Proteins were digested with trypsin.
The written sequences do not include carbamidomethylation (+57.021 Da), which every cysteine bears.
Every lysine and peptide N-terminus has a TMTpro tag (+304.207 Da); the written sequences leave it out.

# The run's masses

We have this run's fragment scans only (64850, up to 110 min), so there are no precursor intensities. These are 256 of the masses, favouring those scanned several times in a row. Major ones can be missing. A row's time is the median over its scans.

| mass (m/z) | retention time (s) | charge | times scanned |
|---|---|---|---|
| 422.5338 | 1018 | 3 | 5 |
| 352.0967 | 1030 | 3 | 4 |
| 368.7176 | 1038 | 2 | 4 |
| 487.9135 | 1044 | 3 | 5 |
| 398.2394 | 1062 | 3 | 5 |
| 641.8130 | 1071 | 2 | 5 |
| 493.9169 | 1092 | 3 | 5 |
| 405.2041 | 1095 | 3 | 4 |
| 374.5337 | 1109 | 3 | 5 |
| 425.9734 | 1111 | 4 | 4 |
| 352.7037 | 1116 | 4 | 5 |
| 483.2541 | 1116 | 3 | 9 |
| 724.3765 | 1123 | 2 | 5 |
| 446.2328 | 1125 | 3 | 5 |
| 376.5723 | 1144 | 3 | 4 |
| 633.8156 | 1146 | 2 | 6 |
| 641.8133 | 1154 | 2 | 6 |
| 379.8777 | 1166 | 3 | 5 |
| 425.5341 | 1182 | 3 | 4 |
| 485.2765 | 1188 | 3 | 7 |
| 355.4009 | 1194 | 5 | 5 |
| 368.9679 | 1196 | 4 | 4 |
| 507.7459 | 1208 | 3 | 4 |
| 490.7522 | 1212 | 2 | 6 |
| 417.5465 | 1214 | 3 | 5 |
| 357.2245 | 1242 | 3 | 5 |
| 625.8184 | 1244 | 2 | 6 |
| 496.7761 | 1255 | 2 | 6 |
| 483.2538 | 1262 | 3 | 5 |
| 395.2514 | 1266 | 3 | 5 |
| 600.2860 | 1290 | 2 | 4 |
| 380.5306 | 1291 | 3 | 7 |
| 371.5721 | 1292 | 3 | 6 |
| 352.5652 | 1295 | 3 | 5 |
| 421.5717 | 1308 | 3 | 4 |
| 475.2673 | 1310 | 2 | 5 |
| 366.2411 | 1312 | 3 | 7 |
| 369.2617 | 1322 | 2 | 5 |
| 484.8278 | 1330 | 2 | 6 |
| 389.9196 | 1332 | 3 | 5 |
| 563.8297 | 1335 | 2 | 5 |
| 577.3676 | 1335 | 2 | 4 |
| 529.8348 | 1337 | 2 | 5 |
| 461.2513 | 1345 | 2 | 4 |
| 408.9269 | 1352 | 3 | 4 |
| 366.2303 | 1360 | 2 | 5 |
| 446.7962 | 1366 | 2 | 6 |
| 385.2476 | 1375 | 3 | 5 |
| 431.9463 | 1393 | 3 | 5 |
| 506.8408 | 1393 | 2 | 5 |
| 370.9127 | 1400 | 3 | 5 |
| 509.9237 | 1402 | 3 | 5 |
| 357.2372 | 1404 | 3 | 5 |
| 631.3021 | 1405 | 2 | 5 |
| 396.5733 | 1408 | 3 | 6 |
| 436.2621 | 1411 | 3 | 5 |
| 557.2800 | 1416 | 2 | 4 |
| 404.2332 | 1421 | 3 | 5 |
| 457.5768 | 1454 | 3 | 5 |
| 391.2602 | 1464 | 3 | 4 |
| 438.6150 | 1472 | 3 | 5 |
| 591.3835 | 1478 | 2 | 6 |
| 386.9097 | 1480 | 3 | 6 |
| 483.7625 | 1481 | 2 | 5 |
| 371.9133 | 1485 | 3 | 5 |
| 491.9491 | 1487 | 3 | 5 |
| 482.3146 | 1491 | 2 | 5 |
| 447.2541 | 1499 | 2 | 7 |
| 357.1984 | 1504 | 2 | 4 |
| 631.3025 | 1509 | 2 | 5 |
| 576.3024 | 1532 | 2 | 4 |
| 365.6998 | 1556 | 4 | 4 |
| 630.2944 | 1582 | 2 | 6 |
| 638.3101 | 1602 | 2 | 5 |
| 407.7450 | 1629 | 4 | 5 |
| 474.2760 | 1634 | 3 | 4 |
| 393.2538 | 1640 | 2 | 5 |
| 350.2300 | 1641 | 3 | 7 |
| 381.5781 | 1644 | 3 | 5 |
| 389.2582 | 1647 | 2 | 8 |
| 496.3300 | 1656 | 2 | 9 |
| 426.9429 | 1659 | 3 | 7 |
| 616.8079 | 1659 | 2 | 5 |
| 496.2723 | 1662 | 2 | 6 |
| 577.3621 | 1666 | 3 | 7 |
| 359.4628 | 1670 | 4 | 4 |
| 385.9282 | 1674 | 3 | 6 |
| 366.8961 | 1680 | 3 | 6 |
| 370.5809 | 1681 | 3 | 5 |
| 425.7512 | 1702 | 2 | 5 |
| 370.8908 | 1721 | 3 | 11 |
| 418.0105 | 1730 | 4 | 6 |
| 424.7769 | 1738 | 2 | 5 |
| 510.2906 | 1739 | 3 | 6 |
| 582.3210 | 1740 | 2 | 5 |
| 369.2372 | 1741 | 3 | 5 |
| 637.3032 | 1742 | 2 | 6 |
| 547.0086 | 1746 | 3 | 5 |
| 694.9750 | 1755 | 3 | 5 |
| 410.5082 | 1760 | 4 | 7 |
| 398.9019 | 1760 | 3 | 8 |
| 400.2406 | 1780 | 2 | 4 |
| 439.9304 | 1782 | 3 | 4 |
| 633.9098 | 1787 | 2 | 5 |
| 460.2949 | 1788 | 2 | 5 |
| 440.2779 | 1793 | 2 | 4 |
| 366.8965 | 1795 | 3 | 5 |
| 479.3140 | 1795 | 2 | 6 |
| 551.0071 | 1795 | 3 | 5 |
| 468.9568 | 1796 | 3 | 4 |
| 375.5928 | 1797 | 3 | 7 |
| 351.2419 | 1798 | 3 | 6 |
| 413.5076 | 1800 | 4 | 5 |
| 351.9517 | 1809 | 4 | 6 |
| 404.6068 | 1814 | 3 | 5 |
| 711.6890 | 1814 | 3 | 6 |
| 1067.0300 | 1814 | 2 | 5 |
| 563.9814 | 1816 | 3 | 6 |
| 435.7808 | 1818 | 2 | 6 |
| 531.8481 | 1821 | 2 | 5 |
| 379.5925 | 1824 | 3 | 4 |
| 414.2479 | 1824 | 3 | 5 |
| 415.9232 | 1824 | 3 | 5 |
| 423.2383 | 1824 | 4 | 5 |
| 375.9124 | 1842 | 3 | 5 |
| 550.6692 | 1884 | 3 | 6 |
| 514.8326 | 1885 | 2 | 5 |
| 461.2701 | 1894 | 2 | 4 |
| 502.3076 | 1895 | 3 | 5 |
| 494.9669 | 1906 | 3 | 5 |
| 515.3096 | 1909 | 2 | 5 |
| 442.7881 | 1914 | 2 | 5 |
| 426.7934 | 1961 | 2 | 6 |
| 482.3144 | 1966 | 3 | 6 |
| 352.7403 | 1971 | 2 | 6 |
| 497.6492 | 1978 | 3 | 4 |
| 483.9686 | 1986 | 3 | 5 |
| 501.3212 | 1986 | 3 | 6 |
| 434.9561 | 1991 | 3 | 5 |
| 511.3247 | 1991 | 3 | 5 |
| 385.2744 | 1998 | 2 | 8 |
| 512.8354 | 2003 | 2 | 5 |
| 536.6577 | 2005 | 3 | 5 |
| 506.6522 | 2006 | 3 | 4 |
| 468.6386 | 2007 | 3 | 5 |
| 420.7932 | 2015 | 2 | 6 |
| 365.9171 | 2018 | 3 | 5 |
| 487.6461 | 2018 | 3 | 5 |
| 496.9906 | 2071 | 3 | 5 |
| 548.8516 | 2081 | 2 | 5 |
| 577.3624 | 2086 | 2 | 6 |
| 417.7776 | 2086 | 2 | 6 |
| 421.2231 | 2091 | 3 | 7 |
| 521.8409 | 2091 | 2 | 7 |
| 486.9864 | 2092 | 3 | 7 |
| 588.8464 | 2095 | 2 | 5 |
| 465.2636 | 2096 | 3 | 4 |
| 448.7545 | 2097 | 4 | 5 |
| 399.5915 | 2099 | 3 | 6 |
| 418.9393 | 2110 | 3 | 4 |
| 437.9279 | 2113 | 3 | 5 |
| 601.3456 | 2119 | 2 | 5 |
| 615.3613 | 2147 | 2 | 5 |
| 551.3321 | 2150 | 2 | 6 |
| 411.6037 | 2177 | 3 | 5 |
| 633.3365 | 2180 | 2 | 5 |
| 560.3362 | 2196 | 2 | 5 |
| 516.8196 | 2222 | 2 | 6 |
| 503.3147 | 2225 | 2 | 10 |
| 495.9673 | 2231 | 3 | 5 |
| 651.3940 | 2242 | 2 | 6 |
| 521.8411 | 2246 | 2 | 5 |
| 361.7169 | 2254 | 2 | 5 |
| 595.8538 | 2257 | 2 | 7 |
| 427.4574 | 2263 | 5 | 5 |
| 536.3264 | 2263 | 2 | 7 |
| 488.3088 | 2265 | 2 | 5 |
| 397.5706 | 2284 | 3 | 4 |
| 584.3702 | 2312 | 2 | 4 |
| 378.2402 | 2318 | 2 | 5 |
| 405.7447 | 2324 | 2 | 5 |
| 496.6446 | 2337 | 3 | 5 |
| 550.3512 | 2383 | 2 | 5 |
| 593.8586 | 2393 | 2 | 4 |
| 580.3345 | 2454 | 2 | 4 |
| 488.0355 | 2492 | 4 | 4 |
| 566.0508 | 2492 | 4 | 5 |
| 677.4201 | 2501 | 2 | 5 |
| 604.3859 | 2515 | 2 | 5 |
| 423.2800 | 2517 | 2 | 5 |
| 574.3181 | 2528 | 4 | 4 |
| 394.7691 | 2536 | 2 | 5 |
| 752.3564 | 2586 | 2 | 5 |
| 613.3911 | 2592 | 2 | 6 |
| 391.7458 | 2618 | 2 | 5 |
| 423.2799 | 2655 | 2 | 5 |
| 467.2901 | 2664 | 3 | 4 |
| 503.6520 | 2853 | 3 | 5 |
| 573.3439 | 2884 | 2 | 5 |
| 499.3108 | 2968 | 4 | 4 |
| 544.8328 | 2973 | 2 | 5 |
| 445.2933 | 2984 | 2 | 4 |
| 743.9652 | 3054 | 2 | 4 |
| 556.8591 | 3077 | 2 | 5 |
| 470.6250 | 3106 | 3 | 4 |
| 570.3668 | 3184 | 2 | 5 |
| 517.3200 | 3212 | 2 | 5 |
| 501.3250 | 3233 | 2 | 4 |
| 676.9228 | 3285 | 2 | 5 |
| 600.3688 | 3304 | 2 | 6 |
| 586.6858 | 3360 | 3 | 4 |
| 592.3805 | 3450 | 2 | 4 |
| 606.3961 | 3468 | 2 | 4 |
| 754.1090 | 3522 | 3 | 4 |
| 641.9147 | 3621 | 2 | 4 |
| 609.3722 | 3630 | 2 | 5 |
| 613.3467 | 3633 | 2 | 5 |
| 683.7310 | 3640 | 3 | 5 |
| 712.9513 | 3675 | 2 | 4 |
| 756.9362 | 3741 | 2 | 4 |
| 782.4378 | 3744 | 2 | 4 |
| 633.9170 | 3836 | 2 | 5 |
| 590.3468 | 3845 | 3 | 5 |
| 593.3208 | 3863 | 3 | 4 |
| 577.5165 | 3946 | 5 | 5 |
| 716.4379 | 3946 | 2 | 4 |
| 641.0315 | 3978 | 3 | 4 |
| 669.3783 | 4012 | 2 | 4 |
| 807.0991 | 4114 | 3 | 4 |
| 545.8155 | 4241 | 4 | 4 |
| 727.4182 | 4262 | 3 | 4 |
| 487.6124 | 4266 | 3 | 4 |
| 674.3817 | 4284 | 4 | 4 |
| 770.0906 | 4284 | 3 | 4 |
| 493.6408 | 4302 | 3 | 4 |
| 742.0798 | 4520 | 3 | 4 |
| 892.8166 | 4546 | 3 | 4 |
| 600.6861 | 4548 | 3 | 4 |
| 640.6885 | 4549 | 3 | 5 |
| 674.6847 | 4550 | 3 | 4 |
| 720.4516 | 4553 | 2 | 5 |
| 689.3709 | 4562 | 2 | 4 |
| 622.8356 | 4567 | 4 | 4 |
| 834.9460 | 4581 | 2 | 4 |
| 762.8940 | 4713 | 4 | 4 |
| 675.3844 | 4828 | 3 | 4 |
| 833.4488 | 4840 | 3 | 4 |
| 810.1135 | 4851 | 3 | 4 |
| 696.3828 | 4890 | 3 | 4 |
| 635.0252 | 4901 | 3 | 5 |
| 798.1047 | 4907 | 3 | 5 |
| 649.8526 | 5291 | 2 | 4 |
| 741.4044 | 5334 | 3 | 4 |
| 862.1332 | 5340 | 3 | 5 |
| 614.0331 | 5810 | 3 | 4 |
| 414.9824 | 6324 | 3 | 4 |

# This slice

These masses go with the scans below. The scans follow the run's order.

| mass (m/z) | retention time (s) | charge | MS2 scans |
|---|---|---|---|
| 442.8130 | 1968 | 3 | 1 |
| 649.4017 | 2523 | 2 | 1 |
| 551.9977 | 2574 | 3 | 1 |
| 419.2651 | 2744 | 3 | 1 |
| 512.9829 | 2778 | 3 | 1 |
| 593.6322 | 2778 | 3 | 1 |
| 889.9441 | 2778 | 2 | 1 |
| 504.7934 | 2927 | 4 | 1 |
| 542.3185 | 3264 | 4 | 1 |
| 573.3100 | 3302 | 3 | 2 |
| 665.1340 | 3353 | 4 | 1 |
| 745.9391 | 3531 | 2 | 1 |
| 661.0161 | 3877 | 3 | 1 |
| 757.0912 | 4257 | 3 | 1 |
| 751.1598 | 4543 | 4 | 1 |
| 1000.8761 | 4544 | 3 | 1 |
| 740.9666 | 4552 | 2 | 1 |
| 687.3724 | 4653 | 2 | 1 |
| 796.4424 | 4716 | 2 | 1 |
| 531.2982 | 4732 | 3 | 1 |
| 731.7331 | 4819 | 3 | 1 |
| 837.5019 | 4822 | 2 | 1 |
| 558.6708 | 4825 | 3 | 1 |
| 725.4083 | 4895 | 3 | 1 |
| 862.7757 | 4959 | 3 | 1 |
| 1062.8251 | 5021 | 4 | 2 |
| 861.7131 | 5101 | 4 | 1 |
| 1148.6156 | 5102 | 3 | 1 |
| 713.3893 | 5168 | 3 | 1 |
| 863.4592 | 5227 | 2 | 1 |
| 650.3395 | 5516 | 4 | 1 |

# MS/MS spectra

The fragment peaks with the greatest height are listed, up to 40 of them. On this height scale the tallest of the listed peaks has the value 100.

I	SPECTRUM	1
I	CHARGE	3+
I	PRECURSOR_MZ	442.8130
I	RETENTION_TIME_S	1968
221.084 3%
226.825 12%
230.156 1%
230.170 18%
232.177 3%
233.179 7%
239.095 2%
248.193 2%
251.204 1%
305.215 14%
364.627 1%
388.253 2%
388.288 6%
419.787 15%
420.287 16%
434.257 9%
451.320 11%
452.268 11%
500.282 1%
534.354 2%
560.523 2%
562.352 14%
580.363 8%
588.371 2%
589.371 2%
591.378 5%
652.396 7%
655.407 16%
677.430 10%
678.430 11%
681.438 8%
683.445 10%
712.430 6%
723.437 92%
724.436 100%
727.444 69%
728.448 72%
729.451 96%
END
What each peak is: no ion series assigned
Candidate: no peptide assigned

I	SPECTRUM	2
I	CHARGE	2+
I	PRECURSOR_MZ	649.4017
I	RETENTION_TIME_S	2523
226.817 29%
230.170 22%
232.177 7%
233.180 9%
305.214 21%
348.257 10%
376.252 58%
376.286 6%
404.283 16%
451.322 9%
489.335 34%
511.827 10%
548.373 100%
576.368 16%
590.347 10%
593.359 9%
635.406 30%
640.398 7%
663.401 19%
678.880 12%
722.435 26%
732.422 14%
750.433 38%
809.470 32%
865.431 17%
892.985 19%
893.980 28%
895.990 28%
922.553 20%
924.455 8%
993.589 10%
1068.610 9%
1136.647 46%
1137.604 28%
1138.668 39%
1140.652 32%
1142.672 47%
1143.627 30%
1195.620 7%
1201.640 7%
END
What each peak is:
y1 451.322
y2 548.373
y3 635.406
y4 722.435
y5 809.470
y6 922.553
b1 376.252
b2 489.335
b3 576.368
b4 663.401
b5 750.433
b5-H2O 732.422
a1 348.257
precursor-H2O^2 640.398
intact tag 305.214
Candidate: AISSSPK (99%)

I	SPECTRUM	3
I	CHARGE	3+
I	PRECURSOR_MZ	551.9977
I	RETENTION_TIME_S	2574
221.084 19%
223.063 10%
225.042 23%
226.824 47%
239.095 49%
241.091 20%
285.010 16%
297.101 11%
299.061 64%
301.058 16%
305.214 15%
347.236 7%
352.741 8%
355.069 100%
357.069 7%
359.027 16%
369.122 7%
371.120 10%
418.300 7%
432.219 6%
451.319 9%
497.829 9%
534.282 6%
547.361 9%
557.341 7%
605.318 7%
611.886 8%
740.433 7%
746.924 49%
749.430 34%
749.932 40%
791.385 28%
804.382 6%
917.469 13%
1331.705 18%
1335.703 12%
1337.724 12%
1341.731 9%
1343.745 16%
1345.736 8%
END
What each peak is:
y3 432.219
y7 804.382
y8 917.469
b4^2 497.829
b5^2 547.361
b6^2 611.886
b8^2 740.433
intact tag 305.214
Candidate: KLGSVEQER (90%)

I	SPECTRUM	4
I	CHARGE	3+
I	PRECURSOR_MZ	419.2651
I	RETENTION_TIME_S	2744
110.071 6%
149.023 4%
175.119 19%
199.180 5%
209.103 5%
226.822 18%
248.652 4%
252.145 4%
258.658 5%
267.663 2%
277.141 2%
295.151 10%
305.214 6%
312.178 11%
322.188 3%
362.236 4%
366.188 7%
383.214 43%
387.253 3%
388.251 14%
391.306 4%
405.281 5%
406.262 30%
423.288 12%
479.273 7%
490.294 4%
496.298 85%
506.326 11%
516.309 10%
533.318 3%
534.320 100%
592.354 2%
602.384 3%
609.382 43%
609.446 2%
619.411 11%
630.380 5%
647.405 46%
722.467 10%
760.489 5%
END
What each peak is:
y1 175.119
y2 312.178
y3 383.214
y4 496.298
y4^2 248.652
y5 609.382
y6 722.467
b1 406.262
b2 534.320
b3 647.405
b4 760.489
y2-NH3 295.151
y3-NH3 366.188
y4-NH3 479.273
y5-NH3 592.354
b2-H2O 516.309
b3-NH3 630.380
a2 506.326
a3 619.411
internal AH 209.103
internal IAH 322.188
imm. H 110.071
intact tag 305.214
Candidate: TQIIIAHR (80%); alternatively TQLIIAHR (15%)
The I/L forms fit the peaks equally well.

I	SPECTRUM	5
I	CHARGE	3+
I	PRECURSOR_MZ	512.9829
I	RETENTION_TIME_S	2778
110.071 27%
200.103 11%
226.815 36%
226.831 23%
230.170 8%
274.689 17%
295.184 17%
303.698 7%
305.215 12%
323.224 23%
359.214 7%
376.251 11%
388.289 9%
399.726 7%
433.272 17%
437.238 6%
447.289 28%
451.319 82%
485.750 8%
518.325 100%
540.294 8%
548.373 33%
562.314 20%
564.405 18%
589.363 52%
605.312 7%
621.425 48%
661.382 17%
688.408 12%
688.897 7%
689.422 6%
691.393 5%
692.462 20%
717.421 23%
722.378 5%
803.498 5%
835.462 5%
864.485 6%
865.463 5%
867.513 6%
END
What each peak is:
y1 451.319
y2 564.405
y3 621.425
y4 692.462
b1 376.251
b2 447.289
b3 518.325
b4 589.363
b5 717.421
y5-NH3 803.498
a5 689.422
internal AQ 200.103
intact tag 305.215
Candidate: AAAAQQAGLK (99%)

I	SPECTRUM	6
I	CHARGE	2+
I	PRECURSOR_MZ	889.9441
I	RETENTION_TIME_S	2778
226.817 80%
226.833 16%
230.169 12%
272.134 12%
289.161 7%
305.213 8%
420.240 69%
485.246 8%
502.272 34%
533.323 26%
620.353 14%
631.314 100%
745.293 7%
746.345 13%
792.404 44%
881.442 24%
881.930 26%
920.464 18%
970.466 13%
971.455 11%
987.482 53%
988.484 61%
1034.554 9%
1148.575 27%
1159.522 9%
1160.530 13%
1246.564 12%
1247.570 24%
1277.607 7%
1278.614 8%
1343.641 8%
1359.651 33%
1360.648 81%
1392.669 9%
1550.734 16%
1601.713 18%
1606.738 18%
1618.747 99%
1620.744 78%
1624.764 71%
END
What each peak is:
y2 289.161
y4 502.272
y5 631.314
y6 746.345
y8 987.482
y10 1159.522
y11 1246.564
y12 1359.651
b1 420.240
b2 533.323
b3 620.353
b5 792.404
b6 920.464
b8 1148.575
b9 1277.607
y2-NH3 272.134
y4-NH3 485.246
y8-NH3 970.466
intact tag 305.213
y8 iso1 988.484
b9 iso1 1278.614
Candidate: DISGDQIDENVNR (99%)

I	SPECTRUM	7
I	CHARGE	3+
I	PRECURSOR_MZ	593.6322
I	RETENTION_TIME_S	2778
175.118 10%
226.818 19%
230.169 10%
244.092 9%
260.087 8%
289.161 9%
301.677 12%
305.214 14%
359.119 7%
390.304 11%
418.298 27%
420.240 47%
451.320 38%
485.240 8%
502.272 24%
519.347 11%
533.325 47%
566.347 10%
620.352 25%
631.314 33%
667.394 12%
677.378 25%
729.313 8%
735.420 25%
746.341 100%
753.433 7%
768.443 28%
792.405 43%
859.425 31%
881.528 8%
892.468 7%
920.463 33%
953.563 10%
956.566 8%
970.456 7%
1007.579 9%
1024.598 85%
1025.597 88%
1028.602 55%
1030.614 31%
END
The same neutral mass as scan 6, at another charge and at about the same time. The peaks in common include that scan's b2, b3, b5, b6, y2, y4, y5 and y6.
What each peak is:
y1 175.118
y2 289.161
y4 502.272
y5 631.314
y6 746.341
y7 859.425
b1 420.240
b2 533.325
b3 620.352
b4 677.378
b5 792.405
b6 920.463
y6-NH3 729.313
y8-NH3 970.456
a6 892.468
internal DQ 244.092
internal SGD 260.087
internal DEN 359.119
intact tag 305.214
Candidate: DISGDQIDENVNR (99%)

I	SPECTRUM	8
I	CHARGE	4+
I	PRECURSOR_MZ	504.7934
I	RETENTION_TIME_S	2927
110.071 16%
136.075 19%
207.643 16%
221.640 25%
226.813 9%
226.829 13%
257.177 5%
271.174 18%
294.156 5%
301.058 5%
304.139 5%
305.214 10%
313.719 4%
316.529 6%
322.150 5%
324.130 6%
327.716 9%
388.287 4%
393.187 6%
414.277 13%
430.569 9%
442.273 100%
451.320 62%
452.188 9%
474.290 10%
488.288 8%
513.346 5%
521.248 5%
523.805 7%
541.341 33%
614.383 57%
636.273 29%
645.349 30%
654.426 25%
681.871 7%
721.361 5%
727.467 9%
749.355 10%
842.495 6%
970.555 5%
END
What each peak is:
y1 451.320
y2 614.383
y3 727.467
y4 842.495
y5 970.555
y9^2 681.871
b1 442.273
b1^2 221.640
b2 541.341
b2^2 271.174
b3 654.426
b3^2 327.716
b6^2 488.288
b7^2 523.805
b9^2 645.349
b9^3 430.569
a1 414.277
a2 513.346
internal PSH-H2O 304.139
internal PSH 322.150
internal PSHA 393.187
internal HAQD 452.188
internal PSHAQ 521.248
internal PSHAQD 636.273
imm. H 110.071
imm. Y 136.075
intact tag 305.214
Candidate: HVLPSHAQDIYK (99%)

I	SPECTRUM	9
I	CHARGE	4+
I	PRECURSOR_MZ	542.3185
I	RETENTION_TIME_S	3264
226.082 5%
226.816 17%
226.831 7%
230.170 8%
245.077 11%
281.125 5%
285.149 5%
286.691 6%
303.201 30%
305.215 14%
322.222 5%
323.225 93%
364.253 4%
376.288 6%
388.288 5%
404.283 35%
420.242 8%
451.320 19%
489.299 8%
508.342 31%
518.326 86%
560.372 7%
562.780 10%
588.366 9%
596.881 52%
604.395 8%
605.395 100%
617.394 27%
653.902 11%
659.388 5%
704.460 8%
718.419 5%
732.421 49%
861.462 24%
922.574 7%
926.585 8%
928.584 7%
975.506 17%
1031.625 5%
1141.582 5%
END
What each peak is: no ion series assigned
Candidate: unknown

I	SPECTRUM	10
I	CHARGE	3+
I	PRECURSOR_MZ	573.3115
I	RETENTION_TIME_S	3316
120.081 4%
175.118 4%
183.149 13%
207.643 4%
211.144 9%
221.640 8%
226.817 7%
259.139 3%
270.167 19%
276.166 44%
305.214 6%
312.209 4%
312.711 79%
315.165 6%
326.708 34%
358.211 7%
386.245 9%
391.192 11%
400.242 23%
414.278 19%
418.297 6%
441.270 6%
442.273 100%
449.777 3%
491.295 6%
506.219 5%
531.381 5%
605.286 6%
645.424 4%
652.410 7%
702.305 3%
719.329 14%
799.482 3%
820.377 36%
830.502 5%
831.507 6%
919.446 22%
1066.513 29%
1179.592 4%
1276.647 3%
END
What each peak is:
y1 175.118
y2 276.166
y3 391.192
y4 506.219
y5 605.286
y6 719.329
y7 820.377
y8 919.446
y9 1066.513
y10 1179.592
y11 1276.647
b1 442.273
b1^2 221.640
b2^2 270.167
b3 652.410
b3^2 326.708
b4 799.482
b4^2 400.242
b5^2 449.777
y2-NH3 259.139
y6-NH3 702.305
b6-H2O^2 491.295
a1 414.278
internal PL-CO 183.149
internal PL 211.144
internal VTN 315.165
internal PLF 358.211
imm. F 120.081
intact tag 305.214
Candidate: HPLFVTNVDDTR (99%)

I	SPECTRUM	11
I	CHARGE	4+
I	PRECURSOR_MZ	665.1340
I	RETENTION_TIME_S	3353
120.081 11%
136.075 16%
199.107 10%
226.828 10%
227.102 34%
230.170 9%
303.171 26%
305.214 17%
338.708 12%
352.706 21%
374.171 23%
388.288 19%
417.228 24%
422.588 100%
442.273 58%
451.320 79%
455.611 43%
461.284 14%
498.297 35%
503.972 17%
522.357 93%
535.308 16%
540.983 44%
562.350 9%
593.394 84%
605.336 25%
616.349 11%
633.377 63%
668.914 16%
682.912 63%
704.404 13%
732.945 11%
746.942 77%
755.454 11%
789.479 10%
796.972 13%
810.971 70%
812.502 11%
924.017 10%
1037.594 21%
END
What each peak is:
y1 451.320
y2 522.357
y3 593.394
y7 1037.594
b1 442.273
b2 605.336
b2^2 303.171
b3 704.404
b3^2 352.706
b4^2 417.228
b5^2 633.377
b5^3 422.588
b6^2 682.912
b6^3 455.611
b7^2 746.942
b7^3 498.297
b8^2 810.971
b8^3 540.983
b10^2 924.017
b10^3 616.349
internal PE-CO 199.107
internal PE 227.102
internal PEF 374.171
internal EK 562.350
internal EKVQ 789.479
imm. F 120.081
imm. Y 136.075
intact tag 305.214
Candidate: HYVEKVQQPEFAAAK (99%)

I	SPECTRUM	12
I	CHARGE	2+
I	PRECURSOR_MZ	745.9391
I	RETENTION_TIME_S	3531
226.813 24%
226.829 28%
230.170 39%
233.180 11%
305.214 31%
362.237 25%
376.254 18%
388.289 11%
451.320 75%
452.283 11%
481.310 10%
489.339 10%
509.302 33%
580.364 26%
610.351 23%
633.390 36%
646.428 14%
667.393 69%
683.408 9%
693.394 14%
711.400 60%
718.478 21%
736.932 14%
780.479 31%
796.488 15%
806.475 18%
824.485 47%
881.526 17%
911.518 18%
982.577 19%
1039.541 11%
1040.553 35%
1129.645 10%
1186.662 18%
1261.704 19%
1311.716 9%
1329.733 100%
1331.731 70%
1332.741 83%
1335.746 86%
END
What each peak is:
y1 451.320
y2 580.364
y3 667.393
y4 780.479
y5 881.526
y6 982.577
y7 1129.645
b1 362.237
b2 509.302
b3 610.351
b4 711.400
b5 824.485
b6 911.518
b7 1040.553
b4-H2O 693.394
b5-H2O 806.475
a2 481.310
a4 683.408
a5 796.488
precursor-H2O^2 736.932
intact tag 305.214
Candidate: GFTTISEK (99%)

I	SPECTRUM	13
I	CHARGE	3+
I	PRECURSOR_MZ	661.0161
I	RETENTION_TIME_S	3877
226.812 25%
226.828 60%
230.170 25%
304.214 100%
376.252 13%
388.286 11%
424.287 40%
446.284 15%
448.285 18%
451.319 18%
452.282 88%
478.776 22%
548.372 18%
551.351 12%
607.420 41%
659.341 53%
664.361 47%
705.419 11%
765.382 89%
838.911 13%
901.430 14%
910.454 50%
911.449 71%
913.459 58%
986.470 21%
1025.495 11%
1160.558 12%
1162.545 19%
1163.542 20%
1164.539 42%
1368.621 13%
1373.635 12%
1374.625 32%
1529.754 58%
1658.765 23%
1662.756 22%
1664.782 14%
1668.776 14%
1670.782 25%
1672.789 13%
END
What each peak is:
y2 607.420
y2^2 304.214
y5^2 478.776
y8^2 659.341
y10 1529.754
y10^2 765.382
b1 452.282
b3 664.361
b6 1025.495
b9 1374.625
y3-NH3 705.419
a1 424.287
Candidate: FPDMTEAYDKR (90%)

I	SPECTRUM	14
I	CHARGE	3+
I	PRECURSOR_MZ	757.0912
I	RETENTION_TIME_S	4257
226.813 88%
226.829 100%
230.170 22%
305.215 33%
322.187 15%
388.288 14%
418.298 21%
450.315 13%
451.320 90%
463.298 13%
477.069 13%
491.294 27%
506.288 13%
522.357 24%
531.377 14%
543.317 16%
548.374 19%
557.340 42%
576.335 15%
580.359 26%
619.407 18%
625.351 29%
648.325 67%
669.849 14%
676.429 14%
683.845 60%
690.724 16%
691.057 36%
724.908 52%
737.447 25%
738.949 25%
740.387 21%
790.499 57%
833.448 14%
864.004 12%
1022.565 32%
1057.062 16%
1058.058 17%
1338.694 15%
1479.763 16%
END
What each peak is:
y1 451.320
y2 580.359
y4 790.499
b7^2 648.325
b8^2 683.845
b9 1479.763
b9^2 740.387
intact tag 305.215
Candidate: DRQQYWNALPLEK (99%)

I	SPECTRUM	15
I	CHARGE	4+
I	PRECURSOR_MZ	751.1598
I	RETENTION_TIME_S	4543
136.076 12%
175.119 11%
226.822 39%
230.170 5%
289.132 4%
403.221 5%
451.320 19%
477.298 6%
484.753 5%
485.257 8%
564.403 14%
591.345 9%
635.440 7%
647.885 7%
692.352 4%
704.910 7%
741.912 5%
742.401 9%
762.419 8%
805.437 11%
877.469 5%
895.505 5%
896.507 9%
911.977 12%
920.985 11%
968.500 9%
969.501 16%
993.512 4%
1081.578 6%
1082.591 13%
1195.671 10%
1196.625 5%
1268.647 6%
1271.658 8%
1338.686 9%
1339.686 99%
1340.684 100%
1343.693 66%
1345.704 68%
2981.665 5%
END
What each peak is:
y1 451.320
y2 564.403
y3 635.440
b3^2 477.298
b5^2 591.345
b6^2 647.885
b7^2 704.910
b8^2 762.419
b10^2 877.469
b11^2 920.985
b11-H2O^2 911.977
b12-H2O^2 993.512
imm. Y 136.076
Candidate: KSEPMLNDTESYFNTAIK as its M+1 isotope (99%)

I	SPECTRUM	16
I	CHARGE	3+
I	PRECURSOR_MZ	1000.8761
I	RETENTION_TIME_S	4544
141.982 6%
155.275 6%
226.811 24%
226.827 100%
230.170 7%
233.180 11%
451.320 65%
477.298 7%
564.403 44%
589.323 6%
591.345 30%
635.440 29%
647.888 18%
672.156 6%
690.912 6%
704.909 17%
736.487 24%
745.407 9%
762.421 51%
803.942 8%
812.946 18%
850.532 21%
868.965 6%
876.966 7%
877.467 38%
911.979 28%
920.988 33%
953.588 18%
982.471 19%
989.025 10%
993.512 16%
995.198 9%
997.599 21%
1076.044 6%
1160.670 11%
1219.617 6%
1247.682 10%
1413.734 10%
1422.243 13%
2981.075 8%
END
What each peak is:
y1 451.320
y2 564.403
y3 635.440
y4 736.487
y5 850.532
y6 997.599
y7 1160.670
b3 953.588
b3^2 477.298
b5^2 591.345
b6^2 647.888
b7^2 704.909
b8^2 762.421
b9^2 812.946
b10^2 877.467
b11^2 920.988
b13^2 1076.044
b9-H2O^2 803.942
b11-H2O^2 911.979
b12-H2O^2 993.512
precursor-NH3^3 995.198
Candidate: KSEPMLNDTESYFNTAIK (99%)

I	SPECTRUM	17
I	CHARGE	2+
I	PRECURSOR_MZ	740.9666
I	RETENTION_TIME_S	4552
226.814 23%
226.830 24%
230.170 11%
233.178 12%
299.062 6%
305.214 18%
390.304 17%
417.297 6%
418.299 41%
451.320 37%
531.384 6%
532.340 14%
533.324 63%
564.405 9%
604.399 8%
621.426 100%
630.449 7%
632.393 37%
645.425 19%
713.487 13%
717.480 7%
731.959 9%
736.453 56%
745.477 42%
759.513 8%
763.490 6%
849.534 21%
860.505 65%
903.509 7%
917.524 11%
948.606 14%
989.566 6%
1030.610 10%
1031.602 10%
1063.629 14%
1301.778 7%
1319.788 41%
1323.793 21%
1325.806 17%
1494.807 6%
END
What each peak is:
y1 451.320
y2 564.405
y3 621.426
y4 736.453
y5 849.534
y6 948.606
y7 1063.629
b1 418.299
b2 533.324
b3 632.393
b4 745.477
b5 860.505
b6 917.524
b7 1030.610
a1 390.304
a3 604.399
a4 717.480
precursor-H2O^2 731.959
intact tag 305.214
Candidate: LDVLDGLK (99%)

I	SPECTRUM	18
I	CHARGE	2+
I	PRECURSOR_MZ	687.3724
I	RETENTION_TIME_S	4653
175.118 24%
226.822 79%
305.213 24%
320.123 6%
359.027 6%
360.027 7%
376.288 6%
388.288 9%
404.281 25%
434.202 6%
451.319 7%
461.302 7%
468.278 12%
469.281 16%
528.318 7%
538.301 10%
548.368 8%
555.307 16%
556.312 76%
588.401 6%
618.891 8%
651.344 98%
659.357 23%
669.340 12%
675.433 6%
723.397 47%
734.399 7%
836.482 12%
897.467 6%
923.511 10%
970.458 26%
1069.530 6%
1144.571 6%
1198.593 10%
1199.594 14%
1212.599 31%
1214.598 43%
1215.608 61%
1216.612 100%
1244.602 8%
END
What each peak is:
y1 175.118
y5 651.344
y8 970.458
b1 404.281
b2 461.302
b4 723.397
b5 836.482
b6 923.511
y3-NH3 434.202
a1 376.288
internal GFD 320.123
intact tag 305.213
Candidate: VGFDLSFER (99%)

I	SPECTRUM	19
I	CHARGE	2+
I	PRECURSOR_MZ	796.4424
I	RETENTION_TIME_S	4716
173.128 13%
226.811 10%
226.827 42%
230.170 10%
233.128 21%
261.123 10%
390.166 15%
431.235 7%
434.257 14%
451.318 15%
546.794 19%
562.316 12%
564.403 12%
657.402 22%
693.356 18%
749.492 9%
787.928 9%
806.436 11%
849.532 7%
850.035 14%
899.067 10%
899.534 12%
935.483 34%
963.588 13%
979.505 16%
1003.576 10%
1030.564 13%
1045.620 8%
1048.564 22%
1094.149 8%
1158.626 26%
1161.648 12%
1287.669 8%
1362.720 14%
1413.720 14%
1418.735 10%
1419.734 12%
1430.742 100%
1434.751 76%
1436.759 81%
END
What each peak is:
y3 431.235
y5 657.402
y7 899.534
y8 1030.564
y9 1158.626
b1 434.257
b2 562.316
b3 693.356
b4 806.436
b5 935.483
b6 1048.564
b7 1161.648
precursor-NH3^2 787.928
Candidate: EQMLELLQQR (99%)

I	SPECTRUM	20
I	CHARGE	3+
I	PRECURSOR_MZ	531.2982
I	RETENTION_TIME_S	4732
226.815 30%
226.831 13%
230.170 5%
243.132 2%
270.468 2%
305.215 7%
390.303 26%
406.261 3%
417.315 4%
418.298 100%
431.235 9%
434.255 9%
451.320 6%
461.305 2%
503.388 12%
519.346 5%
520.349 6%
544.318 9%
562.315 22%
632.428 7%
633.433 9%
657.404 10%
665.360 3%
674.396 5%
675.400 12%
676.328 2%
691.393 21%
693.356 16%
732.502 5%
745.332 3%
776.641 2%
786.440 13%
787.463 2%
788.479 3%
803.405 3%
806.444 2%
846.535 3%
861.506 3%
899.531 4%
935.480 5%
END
The same neutral mass as scan 19, at another charge and at about the same time. The peaks in common include that scan's b1, b2, b3, b4, b5, y3, y5 and y7.
What each peak is:
y3 431.235
y4 544.318
y5 657.404
y6 786.440
y7 899.531
b1 434.255
b2 562.315
b3 693.356
b4 806.444
b5 935.480
b3-NH3 676.328
a1 406.261
a3 665.360
intact tag 305.215
Candidate: EQMLELLQQR (99%)

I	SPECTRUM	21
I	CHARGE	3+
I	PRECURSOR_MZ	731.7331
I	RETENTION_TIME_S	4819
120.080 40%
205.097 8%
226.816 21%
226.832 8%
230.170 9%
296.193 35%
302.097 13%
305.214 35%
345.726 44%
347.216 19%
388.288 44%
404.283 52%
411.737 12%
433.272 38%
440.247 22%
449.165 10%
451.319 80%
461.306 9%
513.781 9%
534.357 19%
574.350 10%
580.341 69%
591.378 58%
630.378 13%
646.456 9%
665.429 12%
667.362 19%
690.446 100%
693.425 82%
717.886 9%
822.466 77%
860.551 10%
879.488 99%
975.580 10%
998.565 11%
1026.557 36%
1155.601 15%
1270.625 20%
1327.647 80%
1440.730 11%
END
What each peak is:
y1 451.319
b1 433.272
b2 580.341
b3 693.425
b4 822.466
b5 879.488
b6 1026.557
b7 1155.601
a3 665.429
a6 998.565
internal GF 205.097
imm. F 120.080
intact tag 305.214
Candidate: QFIEGFEEGIVGMK as its M+1 isotope (99%)

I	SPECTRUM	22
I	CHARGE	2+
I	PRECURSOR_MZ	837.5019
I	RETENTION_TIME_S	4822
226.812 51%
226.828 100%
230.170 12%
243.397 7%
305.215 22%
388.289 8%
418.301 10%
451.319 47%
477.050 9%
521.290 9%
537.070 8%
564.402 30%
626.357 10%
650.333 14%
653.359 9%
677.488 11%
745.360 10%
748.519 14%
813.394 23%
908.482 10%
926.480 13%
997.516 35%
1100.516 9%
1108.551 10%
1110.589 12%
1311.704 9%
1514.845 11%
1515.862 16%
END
What each peak is:
y1 451.319
y2 564.402
y3 677.488
y4 748.519
b2 521.290
b3 650.333
b4 813.394
b5 926.480
b6 997.516
b7 1110.589
intact tag 305.215
Candidate: SEEYLAILK (99%)

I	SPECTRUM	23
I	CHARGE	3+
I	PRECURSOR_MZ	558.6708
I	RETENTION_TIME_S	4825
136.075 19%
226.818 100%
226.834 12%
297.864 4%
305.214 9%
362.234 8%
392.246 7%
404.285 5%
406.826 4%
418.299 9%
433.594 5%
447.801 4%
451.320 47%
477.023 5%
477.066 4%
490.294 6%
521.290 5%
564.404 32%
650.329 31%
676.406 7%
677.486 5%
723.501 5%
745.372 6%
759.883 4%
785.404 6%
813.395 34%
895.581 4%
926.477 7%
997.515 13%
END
The same neutral mass as scan 22, in a different charge state and at about the same time. Shared peaks include that scan's b2, b3, b4, b5, b6, y1, y2 and y3.
What each peak is:
y1 451.320
y2 564.404
y3 677.486
b1 392.246
b2 521.290
b3 650.329
b4 813.395
b5 926.477
b6 997.515
a4 785.404
imm. Y 136.075
intact tag 305.214
Candidate: SEEYLAILK (99%)

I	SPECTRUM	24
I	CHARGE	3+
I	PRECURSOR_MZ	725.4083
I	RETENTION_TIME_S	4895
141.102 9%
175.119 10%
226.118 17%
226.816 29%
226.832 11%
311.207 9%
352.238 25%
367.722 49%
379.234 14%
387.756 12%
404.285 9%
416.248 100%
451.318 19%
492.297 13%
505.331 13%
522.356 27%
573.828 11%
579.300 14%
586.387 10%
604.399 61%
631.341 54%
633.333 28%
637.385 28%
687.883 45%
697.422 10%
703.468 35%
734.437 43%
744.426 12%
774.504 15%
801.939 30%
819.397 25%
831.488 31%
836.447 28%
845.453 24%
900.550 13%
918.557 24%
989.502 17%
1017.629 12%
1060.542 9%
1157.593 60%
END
What each peak is:
y1 175.119
y5 633.333
y7 819.397
y9 989.502
y10 1060.542
y11 1157.593
y11^2 579.300
b1 404.285
b2 505.331
b3 604.399
b4 703.468
b5 774.504
b7 918.557
b8 1017.629
b3-H2O 586.387
b7-H2O 900.550
internal PAG 226.118
Candidate: VTVVASGVPAGLGEPVFDR (99%)

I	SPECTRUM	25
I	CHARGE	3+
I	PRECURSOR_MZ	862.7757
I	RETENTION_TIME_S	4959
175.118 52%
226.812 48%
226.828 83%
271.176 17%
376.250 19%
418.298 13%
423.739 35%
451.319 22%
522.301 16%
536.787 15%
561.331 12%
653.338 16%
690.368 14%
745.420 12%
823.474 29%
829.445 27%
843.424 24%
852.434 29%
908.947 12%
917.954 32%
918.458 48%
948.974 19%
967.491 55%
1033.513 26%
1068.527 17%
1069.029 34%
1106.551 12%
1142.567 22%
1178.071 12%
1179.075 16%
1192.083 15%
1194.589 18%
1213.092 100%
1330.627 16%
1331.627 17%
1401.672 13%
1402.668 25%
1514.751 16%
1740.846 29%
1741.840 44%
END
What each peak is:
y1 175.118
y4 522.301
y5 653.338
y10 1142.567
y12 1330.627
y13 1401.672
y14 1514.751
y16 1740.846
y17^2 948.974
b1 376.250
b3 561.331
b4 690.368
b5^2 423.739
b7^2 536.787
b14^2 852.434
b15^2 917.954
b16^2 967.491
b18^2 1068.527
y2-NH3 271.176
b5-NH3 829.445
b14-H2O^2 843.424
b15-H2O^2 908.947
b15^2 iso1 918.458
b18^2 iso1 1069.029
y12 iso1 1331.627
y16 iso1 1741.840
Candidate: AANERPELAGMGTTMVMAYIR (99%)

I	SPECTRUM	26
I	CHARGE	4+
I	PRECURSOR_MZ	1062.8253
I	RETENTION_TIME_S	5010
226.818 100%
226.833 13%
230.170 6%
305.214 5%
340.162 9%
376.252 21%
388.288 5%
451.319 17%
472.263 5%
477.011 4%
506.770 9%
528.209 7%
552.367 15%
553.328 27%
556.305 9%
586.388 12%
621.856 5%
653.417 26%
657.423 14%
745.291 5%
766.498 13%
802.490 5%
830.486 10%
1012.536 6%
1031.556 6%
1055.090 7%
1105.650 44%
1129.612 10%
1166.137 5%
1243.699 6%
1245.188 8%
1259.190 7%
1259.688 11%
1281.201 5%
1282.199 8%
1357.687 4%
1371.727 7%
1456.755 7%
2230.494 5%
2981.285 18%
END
What each peak is:
y1 451.319
y2 552.367
y3 653.417
y4 766.498
y8 1105.650
y8^2 553.328
y17^2 1281.201
b1 376.252
b3 586.388
b4 657.423
b9 1129.612
b11 1371.727
b17^2 1166.137
b18^2 1259.190
b8-H2O 1012.536
b21-NH3^2 1456.755
internal PGGQ 340.162
internal PEWD 528.209
internal PNKW 830.486
intact tag 305.214
b18^2 iso1 1259.688
Candidate: APLANN(deam)GSVLEQSTPNKWPEWDVPGGQLTTK (80%); alternatively APLAN(deam)NGSVLEQSTPNKWPEWDVPGGQLTTK (10%)
These differ only in where the modification sits.

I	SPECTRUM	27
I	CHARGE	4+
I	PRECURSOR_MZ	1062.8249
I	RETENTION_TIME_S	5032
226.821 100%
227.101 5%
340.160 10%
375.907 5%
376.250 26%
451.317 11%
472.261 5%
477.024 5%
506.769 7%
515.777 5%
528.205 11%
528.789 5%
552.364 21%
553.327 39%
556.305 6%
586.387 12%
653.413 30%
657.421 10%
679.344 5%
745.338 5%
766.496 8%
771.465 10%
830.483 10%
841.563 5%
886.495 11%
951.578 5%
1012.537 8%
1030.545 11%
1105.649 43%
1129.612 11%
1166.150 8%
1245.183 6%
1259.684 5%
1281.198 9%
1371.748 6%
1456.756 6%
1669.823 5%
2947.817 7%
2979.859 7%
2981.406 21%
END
What each peak is:
y1 451.317
y2 552.364
y3 653.413
y4 766.496
y6 951.578
y8 1105.649
y8^2 553.327
y17^2 1281.198
b1 376.250
b3 586.387
b4 657.421
b5 771.465
b6 886.495
b8 1030.545
b9 1129.612
b11 1371.748
b17^2 1166.150
b8-H2O 1012.537
b21-NH3^2 1456.756
internal PE 227.101
internal PGGQ 340.160
internal PEWD 528.205
internal PNKW 830.483
Candidate: APLANN(deam)GSVLEQSTPNKWPEWDVPGGQLTTK (98%)

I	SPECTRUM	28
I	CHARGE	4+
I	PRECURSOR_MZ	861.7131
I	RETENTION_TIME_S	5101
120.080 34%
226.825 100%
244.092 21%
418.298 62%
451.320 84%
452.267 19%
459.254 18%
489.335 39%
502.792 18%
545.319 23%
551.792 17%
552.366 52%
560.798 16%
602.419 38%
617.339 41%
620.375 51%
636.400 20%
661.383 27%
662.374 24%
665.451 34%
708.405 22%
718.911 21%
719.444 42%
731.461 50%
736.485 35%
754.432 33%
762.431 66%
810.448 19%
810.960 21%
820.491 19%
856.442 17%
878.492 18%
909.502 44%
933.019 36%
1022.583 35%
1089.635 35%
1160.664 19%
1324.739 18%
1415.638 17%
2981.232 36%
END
What each peak is:
y1 451.320
y2 552.366
y3 665.451
y4 736.485
b7 878.492
Candidate: SVATGGTGGQIYEYVVYGGSATDGLALTK (60%); alternatively another sequence or form (40%)

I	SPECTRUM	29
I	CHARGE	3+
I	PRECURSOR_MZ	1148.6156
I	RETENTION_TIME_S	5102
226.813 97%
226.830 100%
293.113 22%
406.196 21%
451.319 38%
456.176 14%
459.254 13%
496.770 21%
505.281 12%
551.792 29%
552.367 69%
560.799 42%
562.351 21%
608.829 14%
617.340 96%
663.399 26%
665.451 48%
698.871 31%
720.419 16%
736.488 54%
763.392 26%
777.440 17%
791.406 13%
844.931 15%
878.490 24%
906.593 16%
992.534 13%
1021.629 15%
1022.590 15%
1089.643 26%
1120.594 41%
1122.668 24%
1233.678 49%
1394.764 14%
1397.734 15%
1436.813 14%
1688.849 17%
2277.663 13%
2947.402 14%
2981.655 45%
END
What each peak is:
y1 451.319
y2 552.367
y3 665.451
y4 736.488
y6 906.593
y7 1021.629
y8 1122.668
b3 562.351
b4 663.399
b5 720.419
b6 777.440
b7 878.490
b9 992.534
b10 1120.594
b11 1233.678
b14 1688.849
internal YE 293.113
internal IYE 406.196
internal YEY 456.176
Candidate: SVATGGTGGQIYEYVVYGGSATDGLALTK (99%)

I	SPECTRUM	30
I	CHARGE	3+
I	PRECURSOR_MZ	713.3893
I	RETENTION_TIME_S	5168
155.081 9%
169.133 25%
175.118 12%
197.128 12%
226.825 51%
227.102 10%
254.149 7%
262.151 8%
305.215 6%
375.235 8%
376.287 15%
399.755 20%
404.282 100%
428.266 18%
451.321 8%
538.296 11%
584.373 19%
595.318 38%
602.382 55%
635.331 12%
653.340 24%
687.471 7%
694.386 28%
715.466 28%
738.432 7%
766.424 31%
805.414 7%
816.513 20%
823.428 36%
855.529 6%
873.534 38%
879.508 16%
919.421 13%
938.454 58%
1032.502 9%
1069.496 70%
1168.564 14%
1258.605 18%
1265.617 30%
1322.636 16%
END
What each peak is:
y1 175.118
y2 262.151
y3 375.235
y4 538.296
y5 595.318
y6 694.386
y7 823.428
y8 938.454
y9 1069.496
y10 1168.564
y11 1265.617
y12 1322.636
b1 404.282
b3 602.382
b4 715.466
b5 816.513
b6 873.534
y7-H2O 805.414
b3-H2O 584.373
b6-H2O 855.529
a1 376.287
a4 687.471
internal GP 155.081
internal PV-CO 169.133
internal PV 197.128
internal GPV 254.149
intact tag 305.215
Candidate: VPTLTGPVMDEVGYLSR (99%)

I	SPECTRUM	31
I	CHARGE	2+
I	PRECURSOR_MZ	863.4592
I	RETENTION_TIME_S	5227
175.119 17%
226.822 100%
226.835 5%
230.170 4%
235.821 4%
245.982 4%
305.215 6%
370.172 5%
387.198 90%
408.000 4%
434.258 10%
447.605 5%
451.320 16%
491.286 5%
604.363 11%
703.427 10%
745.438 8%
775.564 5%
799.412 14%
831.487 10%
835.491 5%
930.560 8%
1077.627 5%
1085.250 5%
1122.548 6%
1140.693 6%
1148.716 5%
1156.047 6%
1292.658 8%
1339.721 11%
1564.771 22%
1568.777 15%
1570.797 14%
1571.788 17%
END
What each peak is:
y1 175.119
y3 387.198
y9 1122.548
y11 1292.658
b1 434.258
b2 491.286
b3 604.363
b4 703.427
b5 831.487
b6 930.560
b7 1077.627
b9 1339.721
y3-NH3 370.172
intact tag 305.215
Candidate: EGIVQVFFDPDR (99%)

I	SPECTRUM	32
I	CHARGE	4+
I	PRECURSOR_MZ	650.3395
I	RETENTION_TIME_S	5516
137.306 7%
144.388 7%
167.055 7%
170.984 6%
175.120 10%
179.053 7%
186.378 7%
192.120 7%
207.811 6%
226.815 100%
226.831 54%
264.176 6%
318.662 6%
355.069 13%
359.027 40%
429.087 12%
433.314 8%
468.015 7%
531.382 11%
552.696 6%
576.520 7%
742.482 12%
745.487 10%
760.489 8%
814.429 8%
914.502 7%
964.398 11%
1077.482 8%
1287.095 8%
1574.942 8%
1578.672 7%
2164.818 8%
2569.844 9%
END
What each peak is: no ion series assigned
Candidate: not identified

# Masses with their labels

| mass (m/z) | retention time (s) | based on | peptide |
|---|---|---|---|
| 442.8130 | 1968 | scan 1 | not assigned |
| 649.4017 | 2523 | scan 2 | AISSSPK |
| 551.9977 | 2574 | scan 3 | KLGSVEQER |
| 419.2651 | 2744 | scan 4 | TQIIIAHR (I or L uncertain) |
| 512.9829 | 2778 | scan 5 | AAAAQQAGLK |
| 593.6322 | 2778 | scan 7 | DISGDQIDENVNR |
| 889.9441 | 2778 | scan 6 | DISGDQIDENVNR |
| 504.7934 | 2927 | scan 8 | HVLPSHAQDIYK |
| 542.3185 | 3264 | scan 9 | not assigned |
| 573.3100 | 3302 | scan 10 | HPLFVTNVDDTR |
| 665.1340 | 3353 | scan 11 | HYVEKVQQPEFAAAK |
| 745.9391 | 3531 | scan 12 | GFTTISEK |
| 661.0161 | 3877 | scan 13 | FPDMTEAYDKR |
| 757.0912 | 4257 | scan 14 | DRQQYWNALPLEK |
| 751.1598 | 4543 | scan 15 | KSEPMLNDTESYFNTAIK as its M+1 isotope |
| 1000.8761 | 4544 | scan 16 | KSEPMLNDTESYFNTAIK |
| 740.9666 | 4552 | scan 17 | LDVLDGLK |
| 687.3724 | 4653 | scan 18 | VGFDLSFER |
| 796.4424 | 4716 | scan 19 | EQMLELLQQR |
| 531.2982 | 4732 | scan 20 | EQMLELLQQR |
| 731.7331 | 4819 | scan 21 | QFIEGFEEGIVGMK as its M+1 isotope |
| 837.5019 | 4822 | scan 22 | SEEYLAILK |
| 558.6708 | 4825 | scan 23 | SEEYLAILK |
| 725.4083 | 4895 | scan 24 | VTVVASGVPAGLGEPVFDR |
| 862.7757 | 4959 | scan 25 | AANERPELAGMGTTMVMAYIR |
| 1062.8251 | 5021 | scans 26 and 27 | APLANN(deam)GSVLEQSTPNKWPEWDVPGGQLTTK |
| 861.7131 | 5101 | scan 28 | SVATGGTGGQIYEYVVYGGSATDGLALTK (uncertain) |
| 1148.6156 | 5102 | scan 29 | SVATGGTGGQIYEYVVYGGSATDGLALTK |
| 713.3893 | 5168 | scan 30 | VPTLTGPVMDEVGYLSR |
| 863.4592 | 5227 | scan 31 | EGIVQVFFDPDR |
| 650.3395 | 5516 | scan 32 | not assigned |